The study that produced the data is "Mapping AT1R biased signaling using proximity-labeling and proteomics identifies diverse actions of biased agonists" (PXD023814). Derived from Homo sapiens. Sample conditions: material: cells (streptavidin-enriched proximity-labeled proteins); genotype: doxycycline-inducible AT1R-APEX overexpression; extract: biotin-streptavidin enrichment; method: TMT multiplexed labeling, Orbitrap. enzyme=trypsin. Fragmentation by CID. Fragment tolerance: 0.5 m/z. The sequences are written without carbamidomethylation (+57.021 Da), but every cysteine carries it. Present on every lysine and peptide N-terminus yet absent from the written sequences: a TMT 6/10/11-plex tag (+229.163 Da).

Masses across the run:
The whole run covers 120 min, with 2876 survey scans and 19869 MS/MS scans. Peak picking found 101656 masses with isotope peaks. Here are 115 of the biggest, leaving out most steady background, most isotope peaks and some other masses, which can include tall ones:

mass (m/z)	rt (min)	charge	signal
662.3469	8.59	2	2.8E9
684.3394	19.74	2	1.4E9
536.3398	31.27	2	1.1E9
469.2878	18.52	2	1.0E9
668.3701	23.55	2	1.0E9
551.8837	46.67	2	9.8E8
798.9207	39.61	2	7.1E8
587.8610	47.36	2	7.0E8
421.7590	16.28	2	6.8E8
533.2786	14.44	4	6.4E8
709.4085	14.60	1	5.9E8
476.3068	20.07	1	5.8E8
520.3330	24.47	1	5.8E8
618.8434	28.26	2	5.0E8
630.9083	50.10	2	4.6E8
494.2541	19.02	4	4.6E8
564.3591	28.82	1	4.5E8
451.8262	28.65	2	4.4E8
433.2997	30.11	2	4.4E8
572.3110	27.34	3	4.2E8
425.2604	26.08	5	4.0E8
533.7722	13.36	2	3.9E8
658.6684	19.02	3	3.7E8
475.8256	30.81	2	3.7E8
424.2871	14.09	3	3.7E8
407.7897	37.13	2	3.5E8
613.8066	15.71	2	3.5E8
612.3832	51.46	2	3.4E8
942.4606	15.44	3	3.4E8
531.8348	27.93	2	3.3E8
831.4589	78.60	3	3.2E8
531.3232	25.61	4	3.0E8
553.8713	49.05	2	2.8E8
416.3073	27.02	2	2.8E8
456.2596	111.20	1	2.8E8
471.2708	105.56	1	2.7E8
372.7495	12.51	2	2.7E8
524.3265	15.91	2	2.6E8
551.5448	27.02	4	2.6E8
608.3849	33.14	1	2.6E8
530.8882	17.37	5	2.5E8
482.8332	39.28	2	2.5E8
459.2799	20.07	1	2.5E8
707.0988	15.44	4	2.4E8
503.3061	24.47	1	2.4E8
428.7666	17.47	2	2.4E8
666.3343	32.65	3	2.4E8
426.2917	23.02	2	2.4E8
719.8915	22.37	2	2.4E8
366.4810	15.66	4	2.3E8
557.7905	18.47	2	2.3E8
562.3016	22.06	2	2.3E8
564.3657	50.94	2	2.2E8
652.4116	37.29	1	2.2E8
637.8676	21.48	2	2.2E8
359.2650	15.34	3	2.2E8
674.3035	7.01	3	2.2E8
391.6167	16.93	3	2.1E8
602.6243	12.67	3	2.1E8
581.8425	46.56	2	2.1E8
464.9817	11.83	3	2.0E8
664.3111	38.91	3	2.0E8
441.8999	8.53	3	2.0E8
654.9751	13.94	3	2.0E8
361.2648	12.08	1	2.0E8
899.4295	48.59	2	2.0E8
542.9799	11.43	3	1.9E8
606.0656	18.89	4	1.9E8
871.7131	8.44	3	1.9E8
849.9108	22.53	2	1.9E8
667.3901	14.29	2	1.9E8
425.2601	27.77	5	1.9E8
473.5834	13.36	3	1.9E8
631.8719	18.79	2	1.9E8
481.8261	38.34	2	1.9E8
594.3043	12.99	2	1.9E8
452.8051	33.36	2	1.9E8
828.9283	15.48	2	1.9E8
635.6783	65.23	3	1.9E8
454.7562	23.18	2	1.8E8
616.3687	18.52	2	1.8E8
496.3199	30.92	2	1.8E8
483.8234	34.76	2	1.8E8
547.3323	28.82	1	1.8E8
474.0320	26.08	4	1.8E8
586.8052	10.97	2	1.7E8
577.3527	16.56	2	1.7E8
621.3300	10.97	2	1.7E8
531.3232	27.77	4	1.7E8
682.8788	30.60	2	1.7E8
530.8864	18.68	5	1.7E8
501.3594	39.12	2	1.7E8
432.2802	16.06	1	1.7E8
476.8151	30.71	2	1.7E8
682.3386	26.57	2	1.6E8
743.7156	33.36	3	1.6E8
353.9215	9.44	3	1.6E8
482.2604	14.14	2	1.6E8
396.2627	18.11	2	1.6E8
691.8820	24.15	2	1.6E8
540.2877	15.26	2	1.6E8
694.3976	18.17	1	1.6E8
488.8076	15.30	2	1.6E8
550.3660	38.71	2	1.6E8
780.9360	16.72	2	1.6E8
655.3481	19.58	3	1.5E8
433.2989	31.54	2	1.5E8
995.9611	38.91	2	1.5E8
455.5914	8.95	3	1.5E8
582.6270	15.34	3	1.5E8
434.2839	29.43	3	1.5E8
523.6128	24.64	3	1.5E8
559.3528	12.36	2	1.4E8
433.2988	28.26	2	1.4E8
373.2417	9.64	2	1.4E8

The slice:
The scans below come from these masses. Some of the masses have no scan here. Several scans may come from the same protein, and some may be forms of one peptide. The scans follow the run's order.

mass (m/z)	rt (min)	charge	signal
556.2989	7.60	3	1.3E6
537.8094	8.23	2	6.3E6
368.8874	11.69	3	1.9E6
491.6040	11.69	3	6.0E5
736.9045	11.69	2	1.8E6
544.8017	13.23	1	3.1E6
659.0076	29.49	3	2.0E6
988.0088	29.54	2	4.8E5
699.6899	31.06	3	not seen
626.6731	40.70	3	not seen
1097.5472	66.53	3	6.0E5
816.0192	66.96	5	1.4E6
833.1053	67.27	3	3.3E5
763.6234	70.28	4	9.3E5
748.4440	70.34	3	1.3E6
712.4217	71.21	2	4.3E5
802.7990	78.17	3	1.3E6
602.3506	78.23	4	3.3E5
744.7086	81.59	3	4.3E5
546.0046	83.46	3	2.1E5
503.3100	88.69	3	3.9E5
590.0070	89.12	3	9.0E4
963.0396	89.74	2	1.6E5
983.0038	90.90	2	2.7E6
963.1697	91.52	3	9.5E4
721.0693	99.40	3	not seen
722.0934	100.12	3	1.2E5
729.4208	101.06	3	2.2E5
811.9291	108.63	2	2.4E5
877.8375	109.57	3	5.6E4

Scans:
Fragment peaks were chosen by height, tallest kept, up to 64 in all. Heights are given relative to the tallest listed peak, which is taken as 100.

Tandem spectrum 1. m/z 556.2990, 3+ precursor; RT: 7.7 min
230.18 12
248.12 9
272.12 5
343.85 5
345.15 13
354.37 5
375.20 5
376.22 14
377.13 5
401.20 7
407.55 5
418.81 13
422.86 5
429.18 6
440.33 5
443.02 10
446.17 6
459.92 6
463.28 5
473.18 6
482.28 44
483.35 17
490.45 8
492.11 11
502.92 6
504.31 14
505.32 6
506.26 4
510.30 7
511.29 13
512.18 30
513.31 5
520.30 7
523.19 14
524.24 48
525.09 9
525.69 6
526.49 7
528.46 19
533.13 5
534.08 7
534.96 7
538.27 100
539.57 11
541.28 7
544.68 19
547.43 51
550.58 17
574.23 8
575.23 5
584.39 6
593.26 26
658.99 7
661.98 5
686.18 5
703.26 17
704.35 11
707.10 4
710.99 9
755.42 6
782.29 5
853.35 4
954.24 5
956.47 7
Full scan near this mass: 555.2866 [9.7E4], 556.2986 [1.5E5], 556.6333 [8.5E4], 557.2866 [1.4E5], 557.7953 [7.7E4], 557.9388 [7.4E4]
Proposed peptides:
1) AQQEQAAHQASLR: 0.60
From: Transforming acidic coiled-coil-containing protein 2 (TACC2, O95359), if the peptide is right
Annotation: 375.20 (y3); 401.20 (a2); 446.17 (y4); 482.28 (y9-H2O 2+); 538.27 (b8-H2O 2+); 547.43 (b8 2+); 550.58 (prec-H2O 3+); 574.23 (y5); 782.29 (y7); 853.35 (y8); 956.47 (b7)

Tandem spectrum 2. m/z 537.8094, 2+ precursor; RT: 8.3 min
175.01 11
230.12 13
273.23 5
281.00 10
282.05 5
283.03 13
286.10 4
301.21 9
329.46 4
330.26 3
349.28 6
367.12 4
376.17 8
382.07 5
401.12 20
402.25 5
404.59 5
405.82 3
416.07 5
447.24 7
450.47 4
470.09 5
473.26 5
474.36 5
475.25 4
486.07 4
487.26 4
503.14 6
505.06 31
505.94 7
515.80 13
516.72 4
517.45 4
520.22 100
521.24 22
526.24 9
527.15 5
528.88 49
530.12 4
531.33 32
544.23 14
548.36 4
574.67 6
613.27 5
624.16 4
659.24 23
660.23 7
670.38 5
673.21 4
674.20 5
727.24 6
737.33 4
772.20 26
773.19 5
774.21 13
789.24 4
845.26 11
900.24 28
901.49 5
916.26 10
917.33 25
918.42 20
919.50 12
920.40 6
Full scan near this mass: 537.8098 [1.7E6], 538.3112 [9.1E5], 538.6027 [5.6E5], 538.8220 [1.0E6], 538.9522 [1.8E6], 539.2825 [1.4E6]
Proposed peptides:
1) ATEQLQR: 0.99
From: Syntaxin-12 (STX12, Q86Y82)
Annotation: 175.01 (y1); 286.10 (y2-NH3); 301.21 (b1); 416.07 (y3); 503.14 (a3); 526.24 (y4-H2O); 528.88 (prec-H2O 2+); 531.33 (b3); 544.23 (y4); 659.24 (b4); 660.23 (b4 M+1); 673.21 (y5); 772.20 (b5); 773.19 (b5 M+1); 774.21 (y6); 900.24 (b6)

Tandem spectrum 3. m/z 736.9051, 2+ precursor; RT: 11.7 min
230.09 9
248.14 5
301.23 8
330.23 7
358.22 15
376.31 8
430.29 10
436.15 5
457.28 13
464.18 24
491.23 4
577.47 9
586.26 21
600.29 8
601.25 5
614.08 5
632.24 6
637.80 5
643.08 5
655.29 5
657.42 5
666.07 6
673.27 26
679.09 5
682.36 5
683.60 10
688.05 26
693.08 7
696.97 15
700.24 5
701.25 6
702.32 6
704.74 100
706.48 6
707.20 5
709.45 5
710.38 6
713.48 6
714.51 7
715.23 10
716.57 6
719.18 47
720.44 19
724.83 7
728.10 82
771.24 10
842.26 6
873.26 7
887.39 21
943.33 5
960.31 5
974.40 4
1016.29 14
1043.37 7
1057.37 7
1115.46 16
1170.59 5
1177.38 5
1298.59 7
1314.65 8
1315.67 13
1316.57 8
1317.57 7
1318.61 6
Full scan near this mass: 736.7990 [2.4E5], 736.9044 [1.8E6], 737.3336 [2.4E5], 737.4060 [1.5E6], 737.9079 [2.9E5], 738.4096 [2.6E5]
Proposed peptides:
1) QVEGQATNLQR: 0.99
From: Junction plakoglobin (JUP, P14923)
Annotation: 330.23 (a1); 358.22 (b1); 457.28 (b2); 586.26 (b3); 702.32 (y6); 728.10 (prec-H2O 2+); 771.24 (b5); 842.26 (b6); 887.39 (y8); 943.33 (b7); 1016.29 (y9); 1057.37 (b8); 1115.46 (y10); 1170.59 (b9); 1298.59 (b10)

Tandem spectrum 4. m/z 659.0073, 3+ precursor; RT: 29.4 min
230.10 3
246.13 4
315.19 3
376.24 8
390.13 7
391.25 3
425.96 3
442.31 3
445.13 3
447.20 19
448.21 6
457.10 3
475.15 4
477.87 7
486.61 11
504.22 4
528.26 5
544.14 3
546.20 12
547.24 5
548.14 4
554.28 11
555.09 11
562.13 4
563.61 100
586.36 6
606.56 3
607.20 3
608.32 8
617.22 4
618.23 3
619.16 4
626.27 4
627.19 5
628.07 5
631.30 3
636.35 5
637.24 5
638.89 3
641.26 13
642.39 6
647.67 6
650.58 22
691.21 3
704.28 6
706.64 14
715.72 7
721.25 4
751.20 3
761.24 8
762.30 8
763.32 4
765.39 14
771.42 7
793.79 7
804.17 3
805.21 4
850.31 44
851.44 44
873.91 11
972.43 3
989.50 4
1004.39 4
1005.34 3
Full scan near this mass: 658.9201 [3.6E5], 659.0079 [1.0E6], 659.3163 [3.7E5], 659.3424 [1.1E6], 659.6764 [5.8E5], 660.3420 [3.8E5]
Proposed peptides:
1) YQEAEPGPLGSAVGSQR: 0.99
From: Splicing regulator ARVCF (ARVCF, O00192)
Annotation: 390.13 (y3); 391.25 (y3 M+1); 447.20 (y4); 448.21 (y4 M+1); 486.61 (y10 2+); 504.22 (b2-NH3); 528.26 (y5-H2O); 546.20 (y5); 547.24 (y5 M+1); 554.28 (y12-H2O 2+); 563.61 (y12 2+); 617.22 (y6); 721.25 (b4); 761.24 (y8); 765.39 (b13 2+); 850.31 (b5); 1004.39 (b7); 1005.34 (b7 M+1)

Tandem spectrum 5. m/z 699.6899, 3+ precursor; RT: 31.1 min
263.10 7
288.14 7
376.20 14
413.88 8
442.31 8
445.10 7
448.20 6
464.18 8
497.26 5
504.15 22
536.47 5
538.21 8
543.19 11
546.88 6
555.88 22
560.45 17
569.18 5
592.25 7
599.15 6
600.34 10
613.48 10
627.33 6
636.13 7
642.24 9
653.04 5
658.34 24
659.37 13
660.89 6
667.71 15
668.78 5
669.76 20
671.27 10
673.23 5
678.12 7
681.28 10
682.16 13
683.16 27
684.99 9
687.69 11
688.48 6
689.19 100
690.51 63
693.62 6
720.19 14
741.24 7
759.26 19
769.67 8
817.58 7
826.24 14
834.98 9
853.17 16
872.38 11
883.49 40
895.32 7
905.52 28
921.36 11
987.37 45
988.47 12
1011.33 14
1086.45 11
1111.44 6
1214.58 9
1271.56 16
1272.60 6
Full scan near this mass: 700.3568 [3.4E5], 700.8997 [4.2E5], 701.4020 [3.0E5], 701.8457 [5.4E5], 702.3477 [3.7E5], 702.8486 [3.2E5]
Proposed peptides:
1) EALDTIDVQGHPQTGMR: 0.99
From: Transforming acidic coiled-coil-containing protein 2 (TACC2, O95359)
Annotation: 442.31 (y8 2+); 464.18 (y4); 497.26 (y9-H2O 2+); 543.19 (b3); 555.88 (y10 2+); 592.25 (y5); 613.48 (y11 2+); 627.33 (b10-H2O 2+); 636.13 (b10 2+); 658.34 (b4); 659.37 (b4 M+1); 660.89 (y12-H2O 2+); 669.76 (y12 2+); 671.27 (y6-H2O); 689.19 (y6); 693.62 (prec-H2O 3+); 720.19 (y13 2+); 741.24 (b5-H2O); 759.26 (b5); 817.58 (b13 2+); 826.24 (y7); 872.38 (b6); 883.49 (y8); 987.37 (b7); 988.47 (b7 M+1); 1011.33 (y9); 1086.45 (b8); 1214.58 (b9); 1271.56 (b10); 1272.60 (b10 M+1)

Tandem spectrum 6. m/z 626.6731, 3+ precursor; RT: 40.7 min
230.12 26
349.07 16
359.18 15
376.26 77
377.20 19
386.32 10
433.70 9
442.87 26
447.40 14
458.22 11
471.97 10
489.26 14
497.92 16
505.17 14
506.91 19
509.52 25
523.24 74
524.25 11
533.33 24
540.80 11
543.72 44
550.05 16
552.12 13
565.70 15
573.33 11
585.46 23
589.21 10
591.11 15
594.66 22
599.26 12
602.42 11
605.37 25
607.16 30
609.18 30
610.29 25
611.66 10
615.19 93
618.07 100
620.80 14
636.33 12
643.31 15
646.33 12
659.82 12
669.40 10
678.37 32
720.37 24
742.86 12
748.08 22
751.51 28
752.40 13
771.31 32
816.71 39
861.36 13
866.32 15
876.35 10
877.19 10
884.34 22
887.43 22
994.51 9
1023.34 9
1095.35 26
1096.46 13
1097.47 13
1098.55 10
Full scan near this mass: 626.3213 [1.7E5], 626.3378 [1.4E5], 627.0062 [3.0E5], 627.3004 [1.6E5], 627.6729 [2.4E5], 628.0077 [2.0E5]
Proposed peptides:
1) EVGQQLQDDLM[+15.9949]K: 0.99
From: SLIT-ROBO Rho GTPase-activating protein 2 (SRGAP2, O75044) (or a close relative)
Annotation: 359.18 (b1); 376.26 (y1); 377.20 (y1 M+1); 433.70 (y5 2+ or b6-H2O 2+); 442.87 (b6 2+); 458.22 (b2); 497.92 (y6 2+ or b7-H2O 2+); 506.91 (b7 2+); 523.24 (y2); 524.25 (y2 M+1); 618.07 (y8 2+); 620.80 (prec-H2O 3+); 636.33 (y3); 643.31 (b4); 678.37 (b10 2+); 751.51 (y4 or y11-H2O 2+); 771.31 (b5); 866.32 (y5); 884.34 (b6); 994.51 (y6)

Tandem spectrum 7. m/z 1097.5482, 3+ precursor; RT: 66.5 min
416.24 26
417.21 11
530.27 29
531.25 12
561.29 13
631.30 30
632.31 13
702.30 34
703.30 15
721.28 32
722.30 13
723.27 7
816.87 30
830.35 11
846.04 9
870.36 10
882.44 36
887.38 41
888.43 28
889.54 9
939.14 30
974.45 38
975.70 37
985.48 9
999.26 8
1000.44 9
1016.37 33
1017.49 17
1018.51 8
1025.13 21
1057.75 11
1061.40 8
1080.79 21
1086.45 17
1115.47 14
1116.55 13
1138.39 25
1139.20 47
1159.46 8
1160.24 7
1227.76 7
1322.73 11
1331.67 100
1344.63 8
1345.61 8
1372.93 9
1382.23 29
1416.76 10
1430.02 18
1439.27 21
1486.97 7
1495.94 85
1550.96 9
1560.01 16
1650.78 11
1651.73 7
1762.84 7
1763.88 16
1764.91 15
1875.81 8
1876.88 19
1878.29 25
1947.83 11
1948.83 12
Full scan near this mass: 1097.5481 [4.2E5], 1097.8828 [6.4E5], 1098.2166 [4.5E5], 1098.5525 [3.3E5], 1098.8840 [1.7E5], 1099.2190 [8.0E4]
Against scan 3, this peptide measures about 1817.83 Da heavier. The peaks in common include scan 3's y6, y8 and y9.
Proposed peptides:
1) EAMCPGVSGEDSSLLLATQVEGQATNLQR: 0.99
From: Junction plakoglobin (JUP, P14923)
Annotation: 416.24 (y3); 530.27 (y4); 531.25 (y4 M+1); 561.29 (b3); 631.30 (y5); 632.31 (y5 M+1); 702.30 (y6); 721.28 (b4); 722.30 (b4 M+1); 830.35 (y7); 870.36 (y8-NH3); 887.38 (y8); 888.43 (y8 M+1); 974.45 (b7); 1016.37 (y9); 1017.49 (y9 M+1); 1061.40 (b8); 1115.47 (y10 or y21 2+); 1138.39 (b20 2+); 1159.46 (y22 2+); 1344.63 (y12); 1762.84 (b15); 1875.81 (b16)

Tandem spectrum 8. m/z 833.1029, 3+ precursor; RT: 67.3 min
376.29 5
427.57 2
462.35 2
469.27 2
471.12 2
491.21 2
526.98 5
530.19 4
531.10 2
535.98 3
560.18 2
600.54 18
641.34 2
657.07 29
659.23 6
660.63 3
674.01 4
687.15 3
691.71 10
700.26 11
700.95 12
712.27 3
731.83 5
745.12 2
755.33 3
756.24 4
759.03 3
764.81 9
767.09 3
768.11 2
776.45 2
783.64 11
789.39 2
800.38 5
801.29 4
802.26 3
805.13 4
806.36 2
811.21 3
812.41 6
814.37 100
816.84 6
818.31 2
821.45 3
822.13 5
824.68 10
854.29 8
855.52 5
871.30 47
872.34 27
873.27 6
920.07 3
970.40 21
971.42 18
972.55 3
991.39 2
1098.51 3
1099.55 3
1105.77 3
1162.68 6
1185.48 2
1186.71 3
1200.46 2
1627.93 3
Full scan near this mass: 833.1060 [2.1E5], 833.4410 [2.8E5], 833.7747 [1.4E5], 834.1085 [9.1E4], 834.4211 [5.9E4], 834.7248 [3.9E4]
Proposed peptides: no confident match

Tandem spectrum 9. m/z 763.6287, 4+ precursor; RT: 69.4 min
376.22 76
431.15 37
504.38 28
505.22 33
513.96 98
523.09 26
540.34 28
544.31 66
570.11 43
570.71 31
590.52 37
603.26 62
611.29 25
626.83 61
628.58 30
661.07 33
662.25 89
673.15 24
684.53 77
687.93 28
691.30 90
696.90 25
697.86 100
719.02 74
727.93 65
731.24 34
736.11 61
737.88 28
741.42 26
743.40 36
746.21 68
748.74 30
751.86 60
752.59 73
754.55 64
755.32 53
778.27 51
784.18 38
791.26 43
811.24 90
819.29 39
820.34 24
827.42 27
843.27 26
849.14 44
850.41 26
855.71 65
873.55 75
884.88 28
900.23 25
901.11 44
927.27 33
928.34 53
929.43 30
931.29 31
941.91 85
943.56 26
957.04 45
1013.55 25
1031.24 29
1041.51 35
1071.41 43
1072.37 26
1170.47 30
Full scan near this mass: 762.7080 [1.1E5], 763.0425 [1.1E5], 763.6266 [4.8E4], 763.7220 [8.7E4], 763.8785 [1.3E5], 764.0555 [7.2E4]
Proposed peptides:
1) MIHDQGDLIDSIEANVESSEVHVER: 0.99
From: Syntaxin-12 (STX12, Q86Y82)
Annotation: 513.96 (b7 2+); 540.34 (y4); 611.29 (b3); 626.83 (b9 2+); 684.53 (b10 2+); 843.27 (y15 2+); 849.14 (b13 2+); 884.88 (b14 2+); 900.23 (y16 2+); 941.91 (b15 2+); 957.04 (y17 2+); 1013.55 (y18 2+); 1071.41 (y9); 1072.37 (y9 M+1); 1170.47 (y10)

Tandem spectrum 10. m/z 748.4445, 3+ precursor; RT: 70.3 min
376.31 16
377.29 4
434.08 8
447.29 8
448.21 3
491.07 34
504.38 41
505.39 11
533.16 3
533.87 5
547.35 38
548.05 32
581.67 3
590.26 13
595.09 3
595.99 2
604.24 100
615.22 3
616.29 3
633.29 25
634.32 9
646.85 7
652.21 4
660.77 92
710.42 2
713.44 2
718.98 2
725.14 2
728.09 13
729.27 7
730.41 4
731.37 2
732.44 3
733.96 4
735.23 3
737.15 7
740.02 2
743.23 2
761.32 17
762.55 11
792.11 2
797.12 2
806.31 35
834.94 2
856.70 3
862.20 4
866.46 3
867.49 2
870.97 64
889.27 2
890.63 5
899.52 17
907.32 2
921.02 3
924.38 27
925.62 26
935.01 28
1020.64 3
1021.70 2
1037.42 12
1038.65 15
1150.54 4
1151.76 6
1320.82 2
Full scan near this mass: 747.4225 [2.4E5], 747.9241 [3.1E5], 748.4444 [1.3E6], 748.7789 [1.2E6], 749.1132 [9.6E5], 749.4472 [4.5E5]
Proposed peptides:
1) AITTLHNLLLYQEGAK: 0.99
From: Junction plakoglobin (JUP, P14923)
Annotation: 376.31 (y1); 377.29 (y1 M+1); 447.29 (y2); 448.21 (y2 M+1); 491.07 (b7 2+); 504.38 (y3); 505.39 (y3 M+1); 547.35 (b8 2+); 604.24 (b9 2+); 615.22 (y4-H2O); 633.29 (y4); 634.32 (y4 M+1); 660.77 (b10 2+); 761.32 (y5); 806.31 (b12 2+); 866.46 (b6); 870.97 (b13 2+); 924.38 (y6); 935.01 (b15 2+); 1037.42 (y7); 1150.54 (y8)

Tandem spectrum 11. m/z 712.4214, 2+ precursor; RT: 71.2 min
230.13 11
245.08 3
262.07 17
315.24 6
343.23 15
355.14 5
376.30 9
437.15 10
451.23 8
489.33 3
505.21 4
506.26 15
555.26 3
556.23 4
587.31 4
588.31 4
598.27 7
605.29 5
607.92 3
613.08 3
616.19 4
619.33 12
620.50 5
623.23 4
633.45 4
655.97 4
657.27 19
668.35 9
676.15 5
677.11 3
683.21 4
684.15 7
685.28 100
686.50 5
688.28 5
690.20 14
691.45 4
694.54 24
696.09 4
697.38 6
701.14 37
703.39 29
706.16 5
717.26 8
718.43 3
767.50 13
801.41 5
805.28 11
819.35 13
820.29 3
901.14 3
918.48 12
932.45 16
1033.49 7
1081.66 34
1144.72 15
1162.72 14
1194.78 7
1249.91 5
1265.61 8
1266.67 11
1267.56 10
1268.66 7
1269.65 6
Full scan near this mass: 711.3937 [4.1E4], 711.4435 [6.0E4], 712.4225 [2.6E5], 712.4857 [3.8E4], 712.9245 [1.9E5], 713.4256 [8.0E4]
Proposed peptides:
1) LYLSLLTESR: 0.99
From: Splicing regulator ARVCF (ARVCF, O00192)
Annotation: 245.08 (y2-NH3); 262.07 (y2); 315.24 (a1); 343.23 (b1); 506.26 (b2); 587.31 (y5-H2O); 605.29 (y5); 619.33 (b3); 620.50 (b3 M+1); 688.28 (b4-H2O); 703.39 (prec-H2O 2+); 801.41 (b5-H2O); 805.28 (y7); 819.35 (b5); 820.29 (b5 M+1); 918.48 (y8); 932.45 (b6); 1033.49 (b7); 1081.66 (y9); 1144.72 (b8-H2O); 1162.72 (b8)

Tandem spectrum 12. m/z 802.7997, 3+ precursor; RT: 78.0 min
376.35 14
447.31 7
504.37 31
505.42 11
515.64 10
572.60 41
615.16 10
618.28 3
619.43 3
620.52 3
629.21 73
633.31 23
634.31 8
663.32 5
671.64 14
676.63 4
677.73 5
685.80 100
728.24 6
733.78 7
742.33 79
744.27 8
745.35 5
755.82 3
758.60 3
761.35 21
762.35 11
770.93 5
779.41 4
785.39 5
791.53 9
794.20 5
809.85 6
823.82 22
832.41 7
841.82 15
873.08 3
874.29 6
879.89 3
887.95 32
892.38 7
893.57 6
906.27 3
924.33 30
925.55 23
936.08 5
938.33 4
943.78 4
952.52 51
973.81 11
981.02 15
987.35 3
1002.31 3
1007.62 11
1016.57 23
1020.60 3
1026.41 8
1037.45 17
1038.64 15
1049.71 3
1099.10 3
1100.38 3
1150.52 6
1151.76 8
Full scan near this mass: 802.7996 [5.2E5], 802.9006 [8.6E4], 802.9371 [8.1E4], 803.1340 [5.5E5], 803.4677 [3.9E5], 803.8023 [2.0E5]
Compared with scan 10, the neutral mass is about 163.07 Da heavier. Recurring here: that scan's y1, y2, y3, y4, y5, y6, y7 and y8. Moved by the same mass, divided by the ion's charge: that scan's b7 2+ to 572.60 (b8 2+ here), b8 2+ to 629.21 (b9 2+ here), b9 2+ to 685.80 (b10 2+ here), b10 2+ to 742.33 (b11 2+ here), b12 2+ to 887.95 (b13 2+ here).
Proposed peptides:
1) YAITTLHNLLLYQEGAK: 0.99
From: Junction plakoglobin (JUP, P14923)
Annotation: 376.35 (y1); 447.31 (y2); 504.37 (y3); 505.42 (y3 M+1); 515.64 (b7 2+); 572.60 (b8 2+); 615.16 (y4-H2O); 629.21 (b9 2+); 633.31 (y4); 634.31 (y4 M+1); 685.80 (b10 2+); 742.33 (b11 2+); 761.35 (y5); 762.35 (y5 M+1); 779.41 (b5); 823.82 (b12 2+); 887.95 (b13 2+); 892.38 (b6); 924.33 (y6); 952.52 (b14 2+); 981.02 (b15 2+); 1037.45 (y7); 1150.52 (y8)

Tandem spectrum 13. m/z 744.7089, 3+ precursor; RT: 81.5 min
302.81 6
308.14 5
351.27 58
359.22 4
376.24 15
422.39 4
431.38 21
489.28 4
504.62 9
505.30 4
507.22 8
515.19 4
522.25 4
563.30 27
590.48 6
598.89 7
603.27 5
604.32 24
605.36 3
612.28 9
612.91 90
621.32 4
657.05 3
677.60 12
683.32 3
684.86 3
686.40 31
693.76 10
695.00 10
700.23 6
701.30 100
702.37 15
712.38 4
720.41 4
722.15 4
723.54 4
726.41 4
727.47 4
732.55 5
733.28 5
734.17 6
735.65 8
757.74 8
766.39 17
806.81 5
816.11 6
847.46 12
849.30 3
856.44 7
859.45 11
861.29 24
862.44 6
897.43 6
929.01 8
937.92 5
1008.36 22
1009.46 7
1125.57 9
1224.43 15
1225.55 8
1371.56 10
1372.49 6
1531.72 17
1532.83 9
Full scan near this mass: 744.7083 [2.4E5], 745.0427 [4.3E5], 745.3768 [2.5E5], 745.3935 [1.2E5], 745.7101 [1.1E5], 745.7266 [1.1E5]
Proposed peptides:
1) LMEMYNNVFCPPMK: 0.99
From: SLIT-ROBO Rho GTPase-activating protein 2 (SRGAP2, O75044) (or a close relative)
Annotation: 351.27 (y4 2+); 359.22 (y1-NH3); 376.24 (y1); 431.38 (y5 2+); 489.28 (y2-H2O); 504.62 (y6 2+); 507.22 (y2); 563.30 (b7 2+); 603.27 (b3); 604.32 (y3); 605.36 (y3 M+1); 612.91 (b8 2+); 683.32 (y4-H2O); 686.40 (b9 2+); 701.30 (y4); 702.37 (y4 M+1); 734.17 (b4); 766.39 (b10 2+); 861.29 (y5); 862.44 (y5 M+1); 897.43 (b5); 929.01 (b13 2+); 1008.36 (y6); 1009.46 (y6 M+1); 1125.57 (b7); 1224.43 (b8); 1225.55 (b8 M+1); 1371.56 (b9); 1372.49 (b9 M+1); 1531.72 (b10); 1532.83 (b10 M+1)

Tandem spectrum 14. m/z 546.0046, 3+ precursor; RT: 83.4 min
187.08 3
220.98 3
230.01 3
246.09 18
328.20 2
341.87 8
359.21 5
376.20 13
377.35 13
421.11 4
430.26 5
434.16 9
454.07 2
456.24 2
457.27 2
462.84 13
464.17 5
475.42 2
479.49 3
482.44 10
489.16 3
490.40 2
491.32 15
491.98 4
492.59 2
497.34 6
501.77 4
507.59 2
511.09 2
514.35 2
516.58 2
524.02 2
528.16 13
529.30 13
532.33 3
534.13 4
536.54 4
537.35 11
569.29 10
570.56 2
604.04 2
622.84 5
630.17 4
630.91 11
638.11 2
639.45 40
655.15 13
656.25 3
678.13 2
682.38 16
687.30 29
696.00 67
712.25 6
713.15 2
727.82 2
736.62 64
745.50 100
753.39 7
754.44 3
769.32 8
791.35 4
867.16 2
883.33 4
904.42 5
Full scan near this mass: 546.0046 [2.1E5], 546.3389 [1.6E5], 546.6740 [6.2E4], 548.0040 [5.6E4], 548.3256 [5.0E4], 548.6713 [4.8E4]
Proposed peptides:
1) LIILANGGPQALVQ: 0.90
From: Junction plakoglobin (JUP, P14923)
Annotation: 246.09 (y2); 359.21 (y3); 377.35 (b5 2+); 430.26 (y4); 434.16 (b6 2+); 456.24 (b2); 462.84 (b7 2+); 482.44 (b8-H2O 2+); 491.32 (b8 2+); 569.29 (b3); 639.45 (b11 2+); 655.15 (y6); 656.25 (y6 M+1); 682.38 (b4); 687.30 (b12-H2O 2+ or b12-NH3 2+); 696.00 (b12 2+); 712.25 (y7); 713.15 (y7 M+1); 736.62 (b13-H2O 2+); 745.50 (b13 2+); 753.39 (b5); 754.44 (b5 M+1); 769.32 (y8); 883.33 (y9)

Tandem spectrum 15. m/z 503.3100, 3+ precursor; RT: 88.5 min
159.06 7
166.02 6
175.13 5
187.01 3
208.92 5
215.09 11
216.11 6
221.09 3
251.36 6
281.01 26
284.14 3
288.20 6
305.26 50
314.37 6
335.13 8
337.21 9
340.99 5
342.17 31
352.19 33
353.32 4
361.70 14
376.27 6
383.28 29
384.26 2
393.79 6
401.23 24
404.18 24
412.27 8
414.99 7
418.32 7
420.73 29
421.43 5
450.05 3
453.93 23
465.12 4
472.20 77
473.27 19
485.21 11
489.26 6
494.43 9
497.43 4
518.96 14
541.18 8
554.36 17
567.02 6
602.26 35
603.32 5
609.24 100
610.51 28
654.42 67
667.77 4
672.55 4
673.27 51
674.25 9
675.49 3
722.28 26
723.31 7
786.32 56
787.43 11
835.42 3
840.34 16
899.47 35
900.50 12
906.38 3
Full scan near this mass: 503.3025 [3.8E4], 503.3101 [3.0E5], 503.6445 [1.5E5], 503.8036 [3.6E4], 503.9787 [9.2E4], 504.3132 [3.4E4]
Proposed peptides:
1) SGVEALIHAILR: 0.99
From: Junction plakoglobin (JUP, P14923)
Annotation: 175.13 (y1); 288.20 (y2); 305.26 (y5 2+); 337.21 (b5 2+); 361.70 (y6 2+); 383.28 (y3-H2O); 393.79 (b6 2+); 401.23 (y3); 418.32 (y7 2+); 453.93 (y8 2+); 472.20 (y4); 518.96 (b8 2+); 554.36 (b9 2+); 602.26 (b4); 603.32 (b4 M+1); 609.24 (y5); 673.27 (b5); 674.25 (b5 M+1); 722.28 (y6); 723.31 (y6 M+1); 786.32 (b6); 787.43 (b6 M+1); 835.42 (y7); 899.47 (b7); 900.50 (b7 M+1)

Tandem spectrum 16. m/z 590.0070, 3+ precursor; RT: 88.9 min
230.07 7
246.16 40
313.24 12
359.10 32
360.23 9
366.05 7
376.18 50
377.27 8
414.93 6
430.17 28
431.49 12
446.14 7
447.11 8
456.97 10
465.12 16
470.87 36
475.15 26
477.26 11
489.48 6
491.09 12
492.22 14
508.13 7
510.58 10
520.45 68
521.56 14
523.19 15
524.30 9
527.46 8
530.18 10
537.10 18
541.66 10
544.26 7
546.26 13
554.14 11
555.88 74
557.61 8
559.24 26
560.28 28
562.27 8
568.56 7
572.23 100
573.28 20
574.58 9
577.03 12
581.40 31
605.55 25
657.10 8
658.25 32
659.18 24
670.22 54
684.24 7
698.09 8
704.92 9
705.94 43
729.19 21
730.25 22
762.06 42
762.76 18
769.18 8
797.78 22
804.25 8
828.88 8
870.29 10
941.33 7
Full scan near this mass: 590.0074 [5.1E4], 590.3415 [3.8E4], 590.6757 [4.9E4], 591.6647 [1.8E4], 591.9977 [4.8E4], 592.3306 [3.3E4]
Proposed peptides:
1) EPLELEVAVEALAR: 0.99
From: Breast cancer anti-estrogen resistance protein 1 (BCAR1, P56945)
Annotation: 246.16 (y2); 359.10 (y3 or b1); 414.93 (y8 2+); 430.17 (y4); 520.45 (b7 2+); 555.88 (b8 2+); 559.24 (y5); 605.55 (b9 2+); 657.10 (y12 2+); 658.25 (y6); 670.22 (b10 2+); 762.06 (b12 2+)

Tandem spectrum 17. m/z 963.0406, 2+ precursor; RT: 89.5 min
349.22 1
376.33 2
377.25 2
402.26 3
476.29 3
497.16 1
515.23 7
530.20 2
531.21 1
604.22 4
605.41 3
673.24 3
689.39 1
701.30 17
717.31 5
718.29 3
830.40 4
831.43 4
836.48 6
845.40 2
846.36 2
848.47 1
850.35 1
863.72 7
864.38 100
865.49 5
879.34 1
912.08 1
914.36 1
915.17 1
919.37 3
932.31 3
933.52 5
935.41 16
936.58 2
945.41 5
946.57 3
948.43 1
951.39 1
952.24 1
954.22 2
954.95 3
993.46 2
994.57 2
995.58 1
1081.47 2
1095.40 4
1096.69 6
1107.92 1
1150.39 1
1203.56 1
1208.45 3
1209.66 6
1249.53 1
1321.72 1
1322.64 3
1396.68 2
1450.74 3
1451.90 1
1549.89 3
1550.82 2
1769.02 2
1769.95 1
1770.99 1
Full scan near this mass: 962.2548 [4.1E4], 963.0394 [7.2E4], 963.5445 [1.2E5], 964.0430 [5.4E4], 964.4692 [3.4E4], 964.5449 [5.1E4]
Proposed peptides:
1) FVQLLYSSVENIQR: 0.90
From: Junction plakoglobin (JUP, P14923)
Annotation: 377.25 (b1); 476.29 (b2); 530.20 (y4); 531.21 (y4 M+1); 604.22 (b3); 717.31 (b4); 830.40 (b5); 914.36 (y8-H2O); 932.31 (y8); 993.46 (b6); 1095.40 (y9); 1208.45 (y10)

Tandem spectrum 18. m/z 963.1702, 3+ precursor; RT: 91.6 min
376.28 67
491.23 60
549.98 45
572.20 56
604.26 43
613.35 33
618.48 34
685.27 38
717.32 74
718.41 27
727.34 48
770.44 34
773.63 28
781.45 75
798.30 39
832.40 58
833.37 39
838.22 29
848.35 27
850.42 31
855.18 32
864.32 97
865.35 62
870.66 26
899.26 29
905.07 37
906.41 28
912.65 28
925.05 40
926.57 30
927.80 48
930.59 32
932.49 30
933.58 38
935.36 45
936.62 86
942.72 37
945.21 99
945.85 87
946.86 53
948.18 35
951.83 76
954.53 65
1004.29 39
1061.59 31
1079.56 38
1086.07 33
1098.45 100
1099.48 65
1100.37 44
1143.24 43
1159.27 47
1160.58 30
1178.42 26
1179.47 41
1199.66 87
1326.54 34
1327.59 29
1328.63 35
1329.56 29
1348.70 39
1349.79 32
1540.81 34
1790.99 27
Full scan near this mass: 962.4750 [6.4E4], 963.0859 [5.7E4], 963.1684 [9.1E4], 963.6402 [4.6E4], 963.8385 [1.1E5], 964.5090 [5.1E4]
Proposed peptides:
1) VQDLFCSVGLNVNNPHFLIMQGR: 0.99
From: Structural maintenance of chromosomes protein 2 (SMC2, O95347)
Annotation: 491.23 (y4); 572.20 (b3); 604.26 (y5); 685.27 (b4); 717.32 (y6); 718.41 (y6 M+1); 770.44 (y13 2+); 781.45 (b12 2+); 832.40 (b5); 833.37 (b5 M+1); 838.22 (b13 2+); 855.18 (y15 2+); 864.32 (y7); 865.35 (y7 M+1); 905.07 (y16 2+); 1079.56 (b7); 1086.07 (b17 2+); 1098.45 (y9); 1099.48 (y9 M+1); 1160.58 (b8-H2O); 1178.42 (b8); 1326.54 (y11); 1327.59 (y11 M+1); 1328.63 (b21 2+); 1348.70 (b10); 1349.79 (b10 M+1)

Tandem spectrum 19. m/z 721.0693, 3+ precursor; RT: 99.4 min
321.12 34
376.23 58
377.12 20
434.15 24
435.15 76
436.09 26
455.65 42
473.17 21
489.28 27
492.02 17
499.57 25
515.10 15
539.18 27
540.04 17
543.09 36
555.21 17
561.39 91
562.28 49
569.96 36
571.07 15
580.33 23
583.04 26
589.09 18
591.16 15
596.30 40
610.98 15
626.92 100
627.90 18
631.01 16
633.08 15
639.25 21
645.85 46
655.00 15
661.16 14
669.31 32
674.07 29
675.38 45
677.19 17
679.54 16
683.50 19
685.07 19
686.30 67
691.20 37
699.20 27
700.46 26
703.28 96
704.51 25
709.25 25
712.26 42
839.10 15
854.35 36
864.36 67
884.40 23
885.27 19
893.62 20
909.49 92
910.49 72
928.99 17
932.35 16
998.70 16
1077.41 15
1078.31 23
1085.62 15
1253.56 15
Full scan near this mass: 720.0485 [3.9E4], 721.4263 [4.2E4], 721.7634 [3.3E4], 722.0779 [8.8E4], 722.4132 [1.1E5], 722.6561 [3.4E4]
Proposed peptides:
1) FPSLPILSPALM[+15.9949]DVPYR: 0.99
From: Glycogen debranching enzyme (AGL, P35573)
Annotation: 435.15 (y3); 436.09 (y3 M+1); 539.18 (y9 2+); 543.09 (b8 2+); 561.39 (b3); 583.04 (y10 2+); 626.92 (b10 2+); 639.25 (y11 2+); 683.50 (b11 2+); 864.36 (b14 2+); 909.49 (y7); 1077.41 (y9)

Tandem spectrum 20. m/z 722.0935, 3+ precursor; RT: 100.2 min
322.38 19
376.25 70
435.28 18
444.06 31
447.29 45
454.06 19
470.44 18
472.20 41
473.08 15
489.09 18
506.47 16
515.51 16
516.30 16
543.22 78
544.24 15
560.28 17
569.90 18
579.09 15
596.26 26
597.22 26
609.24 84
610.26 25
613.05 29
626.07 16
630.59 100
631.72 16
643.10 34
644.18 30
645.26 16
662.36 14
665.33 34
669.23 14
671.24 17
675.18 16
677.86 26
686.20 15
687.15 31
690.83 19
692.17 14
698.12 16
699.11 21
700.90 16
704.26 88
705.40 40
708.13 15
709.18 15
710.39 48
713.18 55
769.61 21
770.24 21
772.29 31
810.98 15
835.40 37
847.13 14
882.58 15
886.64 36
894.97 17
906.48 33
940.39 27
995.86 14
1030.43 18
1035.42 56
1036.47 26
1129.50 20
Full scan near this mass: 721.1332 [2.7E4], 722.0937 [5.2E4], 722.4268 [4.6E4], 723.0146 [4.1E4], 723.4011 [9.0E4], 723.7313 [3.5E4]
Relative to scan 15, this peptide measures about 656.35 Da heavier. Shared peaks include scan 15's y4, y5 and y7. Shifted by that mass, divided by the ion's charge: that scan's b5 2+ to 665.33 (b11 2+ here), b8 2+ to 847.13 (b14 2+ here), b9 2+ to 882.58 (b15 2+ here).
Proposed peptides:
1) TLVTQNSGVEALIHAILR: 0.99
From: Junction plakoglobin (JUP, P14923)
Annotation: 472.20 (y4); 473.08 (y4 M+1); 543.22 (b3); 544.24 (b3 M+1); 596.26 (y11 2+); 609.24 (y5); 610.26 (y5 M+1); 665.33 (b11 2+); 704.26 (y6-H2O); 705.40 (y6-H2O M+1); 772.29 (b5); 835.40 (y7); 847.13 (b14 2+); 882.58 (b15 2+); 906.48 (y8); 1030.43 (b8); 1035.42 (y9); 1036.47 (y9 M+1); 1129.50 (b9)

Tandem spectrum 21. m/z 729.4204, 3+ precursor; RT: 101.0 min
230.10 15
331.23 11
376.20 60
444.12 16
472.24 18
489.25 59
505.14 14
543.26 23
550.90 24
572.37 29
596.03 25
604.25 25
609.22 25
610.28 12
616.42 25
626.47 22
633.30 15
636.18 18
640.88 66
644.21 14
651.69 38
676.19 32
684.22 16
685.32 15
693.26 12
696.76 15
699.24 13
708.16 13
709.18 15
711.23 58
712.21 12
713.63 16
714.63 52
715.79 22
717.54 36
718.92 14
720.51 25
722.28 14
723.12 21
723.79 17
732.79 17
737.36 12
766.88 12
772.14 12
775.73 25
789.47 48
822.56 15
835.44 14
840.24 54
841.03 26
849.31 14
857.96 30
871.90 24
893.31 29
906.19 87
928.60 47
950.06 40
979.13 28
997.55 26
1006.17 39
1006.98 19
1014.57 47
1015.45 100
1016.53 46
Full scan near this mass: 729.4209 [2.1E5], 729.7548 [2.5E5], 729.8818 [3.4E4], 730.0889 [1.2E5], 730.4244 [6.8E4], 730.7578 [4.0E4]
Compared with scan 20, this peptide measures about 21.98 Da heavier. Recurring here: that scan's b3, y4, y5 and y7. Moved by the same mass, divided by the ion's charge: scan 20's b11 2+ to 676.19, b14 2+ to 857.96.
Proposed peptides:
1) TLVTQNSGVEALIHAILR with a sodium ion in place of a proton (+21.982 Da); the site is not settled: 0.90
From: Junction plakoglobin (JUP, P14923)
Annotation: 331.23 (b1); 472.24 (y4); 543.26 (b3); 609.22 (y5); 610.28 (y5 M+1); 626.47 (b4-H2O); 640.88 (b10 2+); 676.19 (b11 2+); 708.16 (y13 2+); 722.28 (y6); 772.14 (y14 2+); 789.47 (b13 2+); 822.56 (y15 2+); 835.44 (y7); 857.96 (b14 2+); 871.90 (y16 2+); 928.60 (y17 2+); 950.06 (b16 2+)

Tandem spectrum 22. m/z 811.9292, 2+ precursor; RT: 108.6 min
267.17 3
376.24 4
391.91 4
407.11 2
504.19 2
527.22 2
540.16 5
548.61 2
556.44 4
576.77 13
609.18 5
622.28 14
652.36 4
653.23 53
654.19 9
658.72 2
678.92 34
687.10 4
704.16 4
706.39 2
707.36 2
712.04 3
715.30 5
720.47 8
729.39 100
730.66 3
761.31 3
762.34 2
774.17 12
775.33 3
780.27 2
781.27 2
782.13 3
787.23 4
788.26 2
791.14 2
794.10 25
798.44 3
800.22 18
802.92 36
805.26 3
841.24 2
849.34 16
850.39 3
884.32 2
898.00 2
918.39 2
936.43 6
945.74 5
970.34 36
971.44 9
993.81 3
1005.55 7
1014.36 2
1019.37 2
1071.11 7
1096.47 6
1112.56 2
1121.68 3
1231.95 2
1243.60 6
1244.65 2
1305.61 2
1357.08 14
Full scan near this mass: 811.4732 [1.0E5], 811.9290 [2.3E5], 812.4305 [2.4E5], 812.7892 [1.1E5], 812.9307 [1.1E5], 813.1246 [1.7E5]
Proposed peptides:
1) YFIPVSCFLTF: 0.99
From: Equilibrative nucleoside transporter 1 (SLC29A1, Q99808)
Annotation: 527.22 (y4); 540.16 (b2); 653.23 (b3); 654.19 (b3 M+1); 687.10 (y5); 774.17 (y6); 775.33 (y6 M+1); 802.92 (prec-H2O 2+); 849.34 (b5); 850.39 (b5 M+1); 918.39 (b6-H2O); 936.43 (b6); 970.34 (y8); 971.44 (y8 M+1); 1096.47 (b7); 1243.60 (b8); 1244.65 (b8 M+1)

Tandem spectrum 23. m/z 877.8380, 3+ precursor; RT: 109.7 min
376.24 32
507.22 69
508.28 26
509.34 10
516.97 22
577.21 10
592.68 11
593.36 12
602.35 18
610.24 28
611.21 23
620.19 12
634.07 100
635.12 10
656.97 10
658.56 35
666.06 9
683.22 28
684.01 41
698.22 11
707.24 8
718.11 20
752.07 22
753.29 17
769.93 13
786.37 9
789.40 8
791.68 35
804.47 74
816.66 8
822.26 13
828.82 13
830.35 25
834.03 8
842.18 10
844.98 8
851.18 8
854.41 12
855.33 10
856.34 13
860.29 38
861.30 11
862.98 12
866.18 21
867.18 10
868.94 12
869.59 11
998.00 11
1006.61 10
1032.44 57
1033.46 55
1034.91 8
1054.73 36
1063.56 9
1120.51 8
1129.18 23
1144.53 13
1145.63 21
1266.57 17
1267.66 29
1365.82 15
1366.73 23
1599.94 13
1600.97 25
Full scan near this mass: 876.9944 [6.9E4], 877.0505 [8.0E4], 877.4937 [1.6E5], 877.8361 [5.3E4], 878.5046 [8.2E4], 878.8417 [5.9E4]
Proposed peptides:
1) NLIQNLNNIVSFPLDSLMK: 0.99
From: Arf-GAP with SH3 domain, ANK repeat and PH domain-containing protein 3 (ASAP3, Q8TDY4)
Annotation: 376.24 (y1); 507.22 (y2); 508.28 (y2 M+1); 516.97 (y7 2+); 602.35 (y3-H2O); 620.19 (y3); 634.07 (y9 2+ or b9 2+); 683.22 (y10 2+ or b10 2+); 698.22 (b4); 707.24 (y4); 718.11 (b11-H2O 2+); 791.68 (b12-H2O 2+); 822.26 (y5); 854.41 (y13 2+); 1006.61 (b16 2+); 1032.44 (y7); 1063.56 (b17 2+); 1144.53 (y18 2+); 1266.57 (y9 or b9); 1365.82 (b10 or y10); 1599.94 (b12)

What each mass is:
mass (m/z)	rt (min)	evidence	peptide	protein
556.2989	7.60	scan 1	AQQEQAAHQASLR (uncertain)	TACC2, if the peptide is right
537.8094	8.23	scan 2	ATEQLQR	STX12
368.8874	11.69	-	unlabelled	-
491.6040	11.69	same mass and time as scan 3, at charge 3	QVEGQATNLQR	JUP
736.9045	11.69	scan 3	QVEGQATNLQR	JUP
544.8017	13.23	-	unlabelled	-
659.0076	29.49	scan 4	YQEAEPGPLGSAVGSQR	ARVCF
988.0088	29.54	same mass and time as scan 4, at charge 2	YQEAEPGPLGSAVGSQR	ARVCF
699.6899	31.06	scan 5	EALDTIDVQGHPQTGMR	TACC2
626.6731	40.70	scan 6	EVGQQLQDDLM[+15.9949]K	SRGAP2 (or a close relative)
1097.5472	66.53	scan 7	EAMCPGVSGEDSSLLLATQVEGQATNLQR	JUP
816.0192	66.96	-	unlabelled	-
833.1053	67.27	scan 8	unlabelled	-
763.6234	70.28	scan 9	MIHDQGDLIDSIEANVESSEVHVER	STX12
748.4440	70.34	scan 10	AITTLHNLLLYQEGAK	JUP
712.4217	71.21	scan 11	LYLSLLTESR	ARVCF
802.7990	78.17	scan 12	YAITTLHNLLLYQEGAK	JUP
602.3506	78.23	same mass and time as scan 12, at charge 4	YAITTLHNLLLYQEGAK	JUP
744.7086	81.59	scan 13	LMEMYNNVFCPPMK	SRGAP2 (or a close relative)
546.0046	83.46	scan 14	LIILANGGPQALVQ	JUP
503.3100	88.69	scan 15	SGVEALIHAILR	JUP
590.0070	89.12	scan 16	EPLELEVAVEALAR	BCAR1
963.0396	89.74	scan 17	FVQLLYSSVENIQR	JUP
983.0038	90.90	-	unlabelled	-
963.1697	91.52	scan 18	VQDLFCSVGLNVNNPHFLIMQGR	SMC2
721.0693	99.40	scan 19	FPSLPILSPALM[+15.9949]DVPYR	AGL
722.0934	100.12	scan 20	TLVTQNSGVEALIHAILR	JUP
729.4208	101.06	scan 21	TLVTQNSGVEALIHAILR + a sodium ion in place of a proton (+21.982 Da) (site open)	JUP
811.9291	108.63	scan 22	YFIPVSCFLTF	SLC29A1
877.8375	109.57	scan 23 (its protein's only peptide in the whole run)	NLIQNLNNIVSFPLDSLMK	ASAP3 (rests on one peptide)

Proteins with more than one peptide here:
- Scans 2 and 9: 2 peptides of Syntaxin-12 (STX12, Q86Y82). These scans cover residues 208-239 of its 276 residues.
- Scans 3, 7, 10, 12, 14, 15, 17, 20 and 21: 8 peptides of Junction plakoglobin (JUP, P14923). These scans cover residues 87-115, 245-261, 304-317, 427-444 and 589-602 of its 745 residues.
- Scans 4 and 11: 2 peptides of Splicing regulator ARVCF (ARVCF, O00192). These scans cover residues 592-608 and 666-675 of its 962 residues.
- Scans 6 and 13: 2 peptides of SLIT-ROBO Rho GTPase-activating protein 2 (SRGAP2, O75044). These scans cover residues 144-155 and 329-342 of its 1071 residues. Each could also come from a close relative.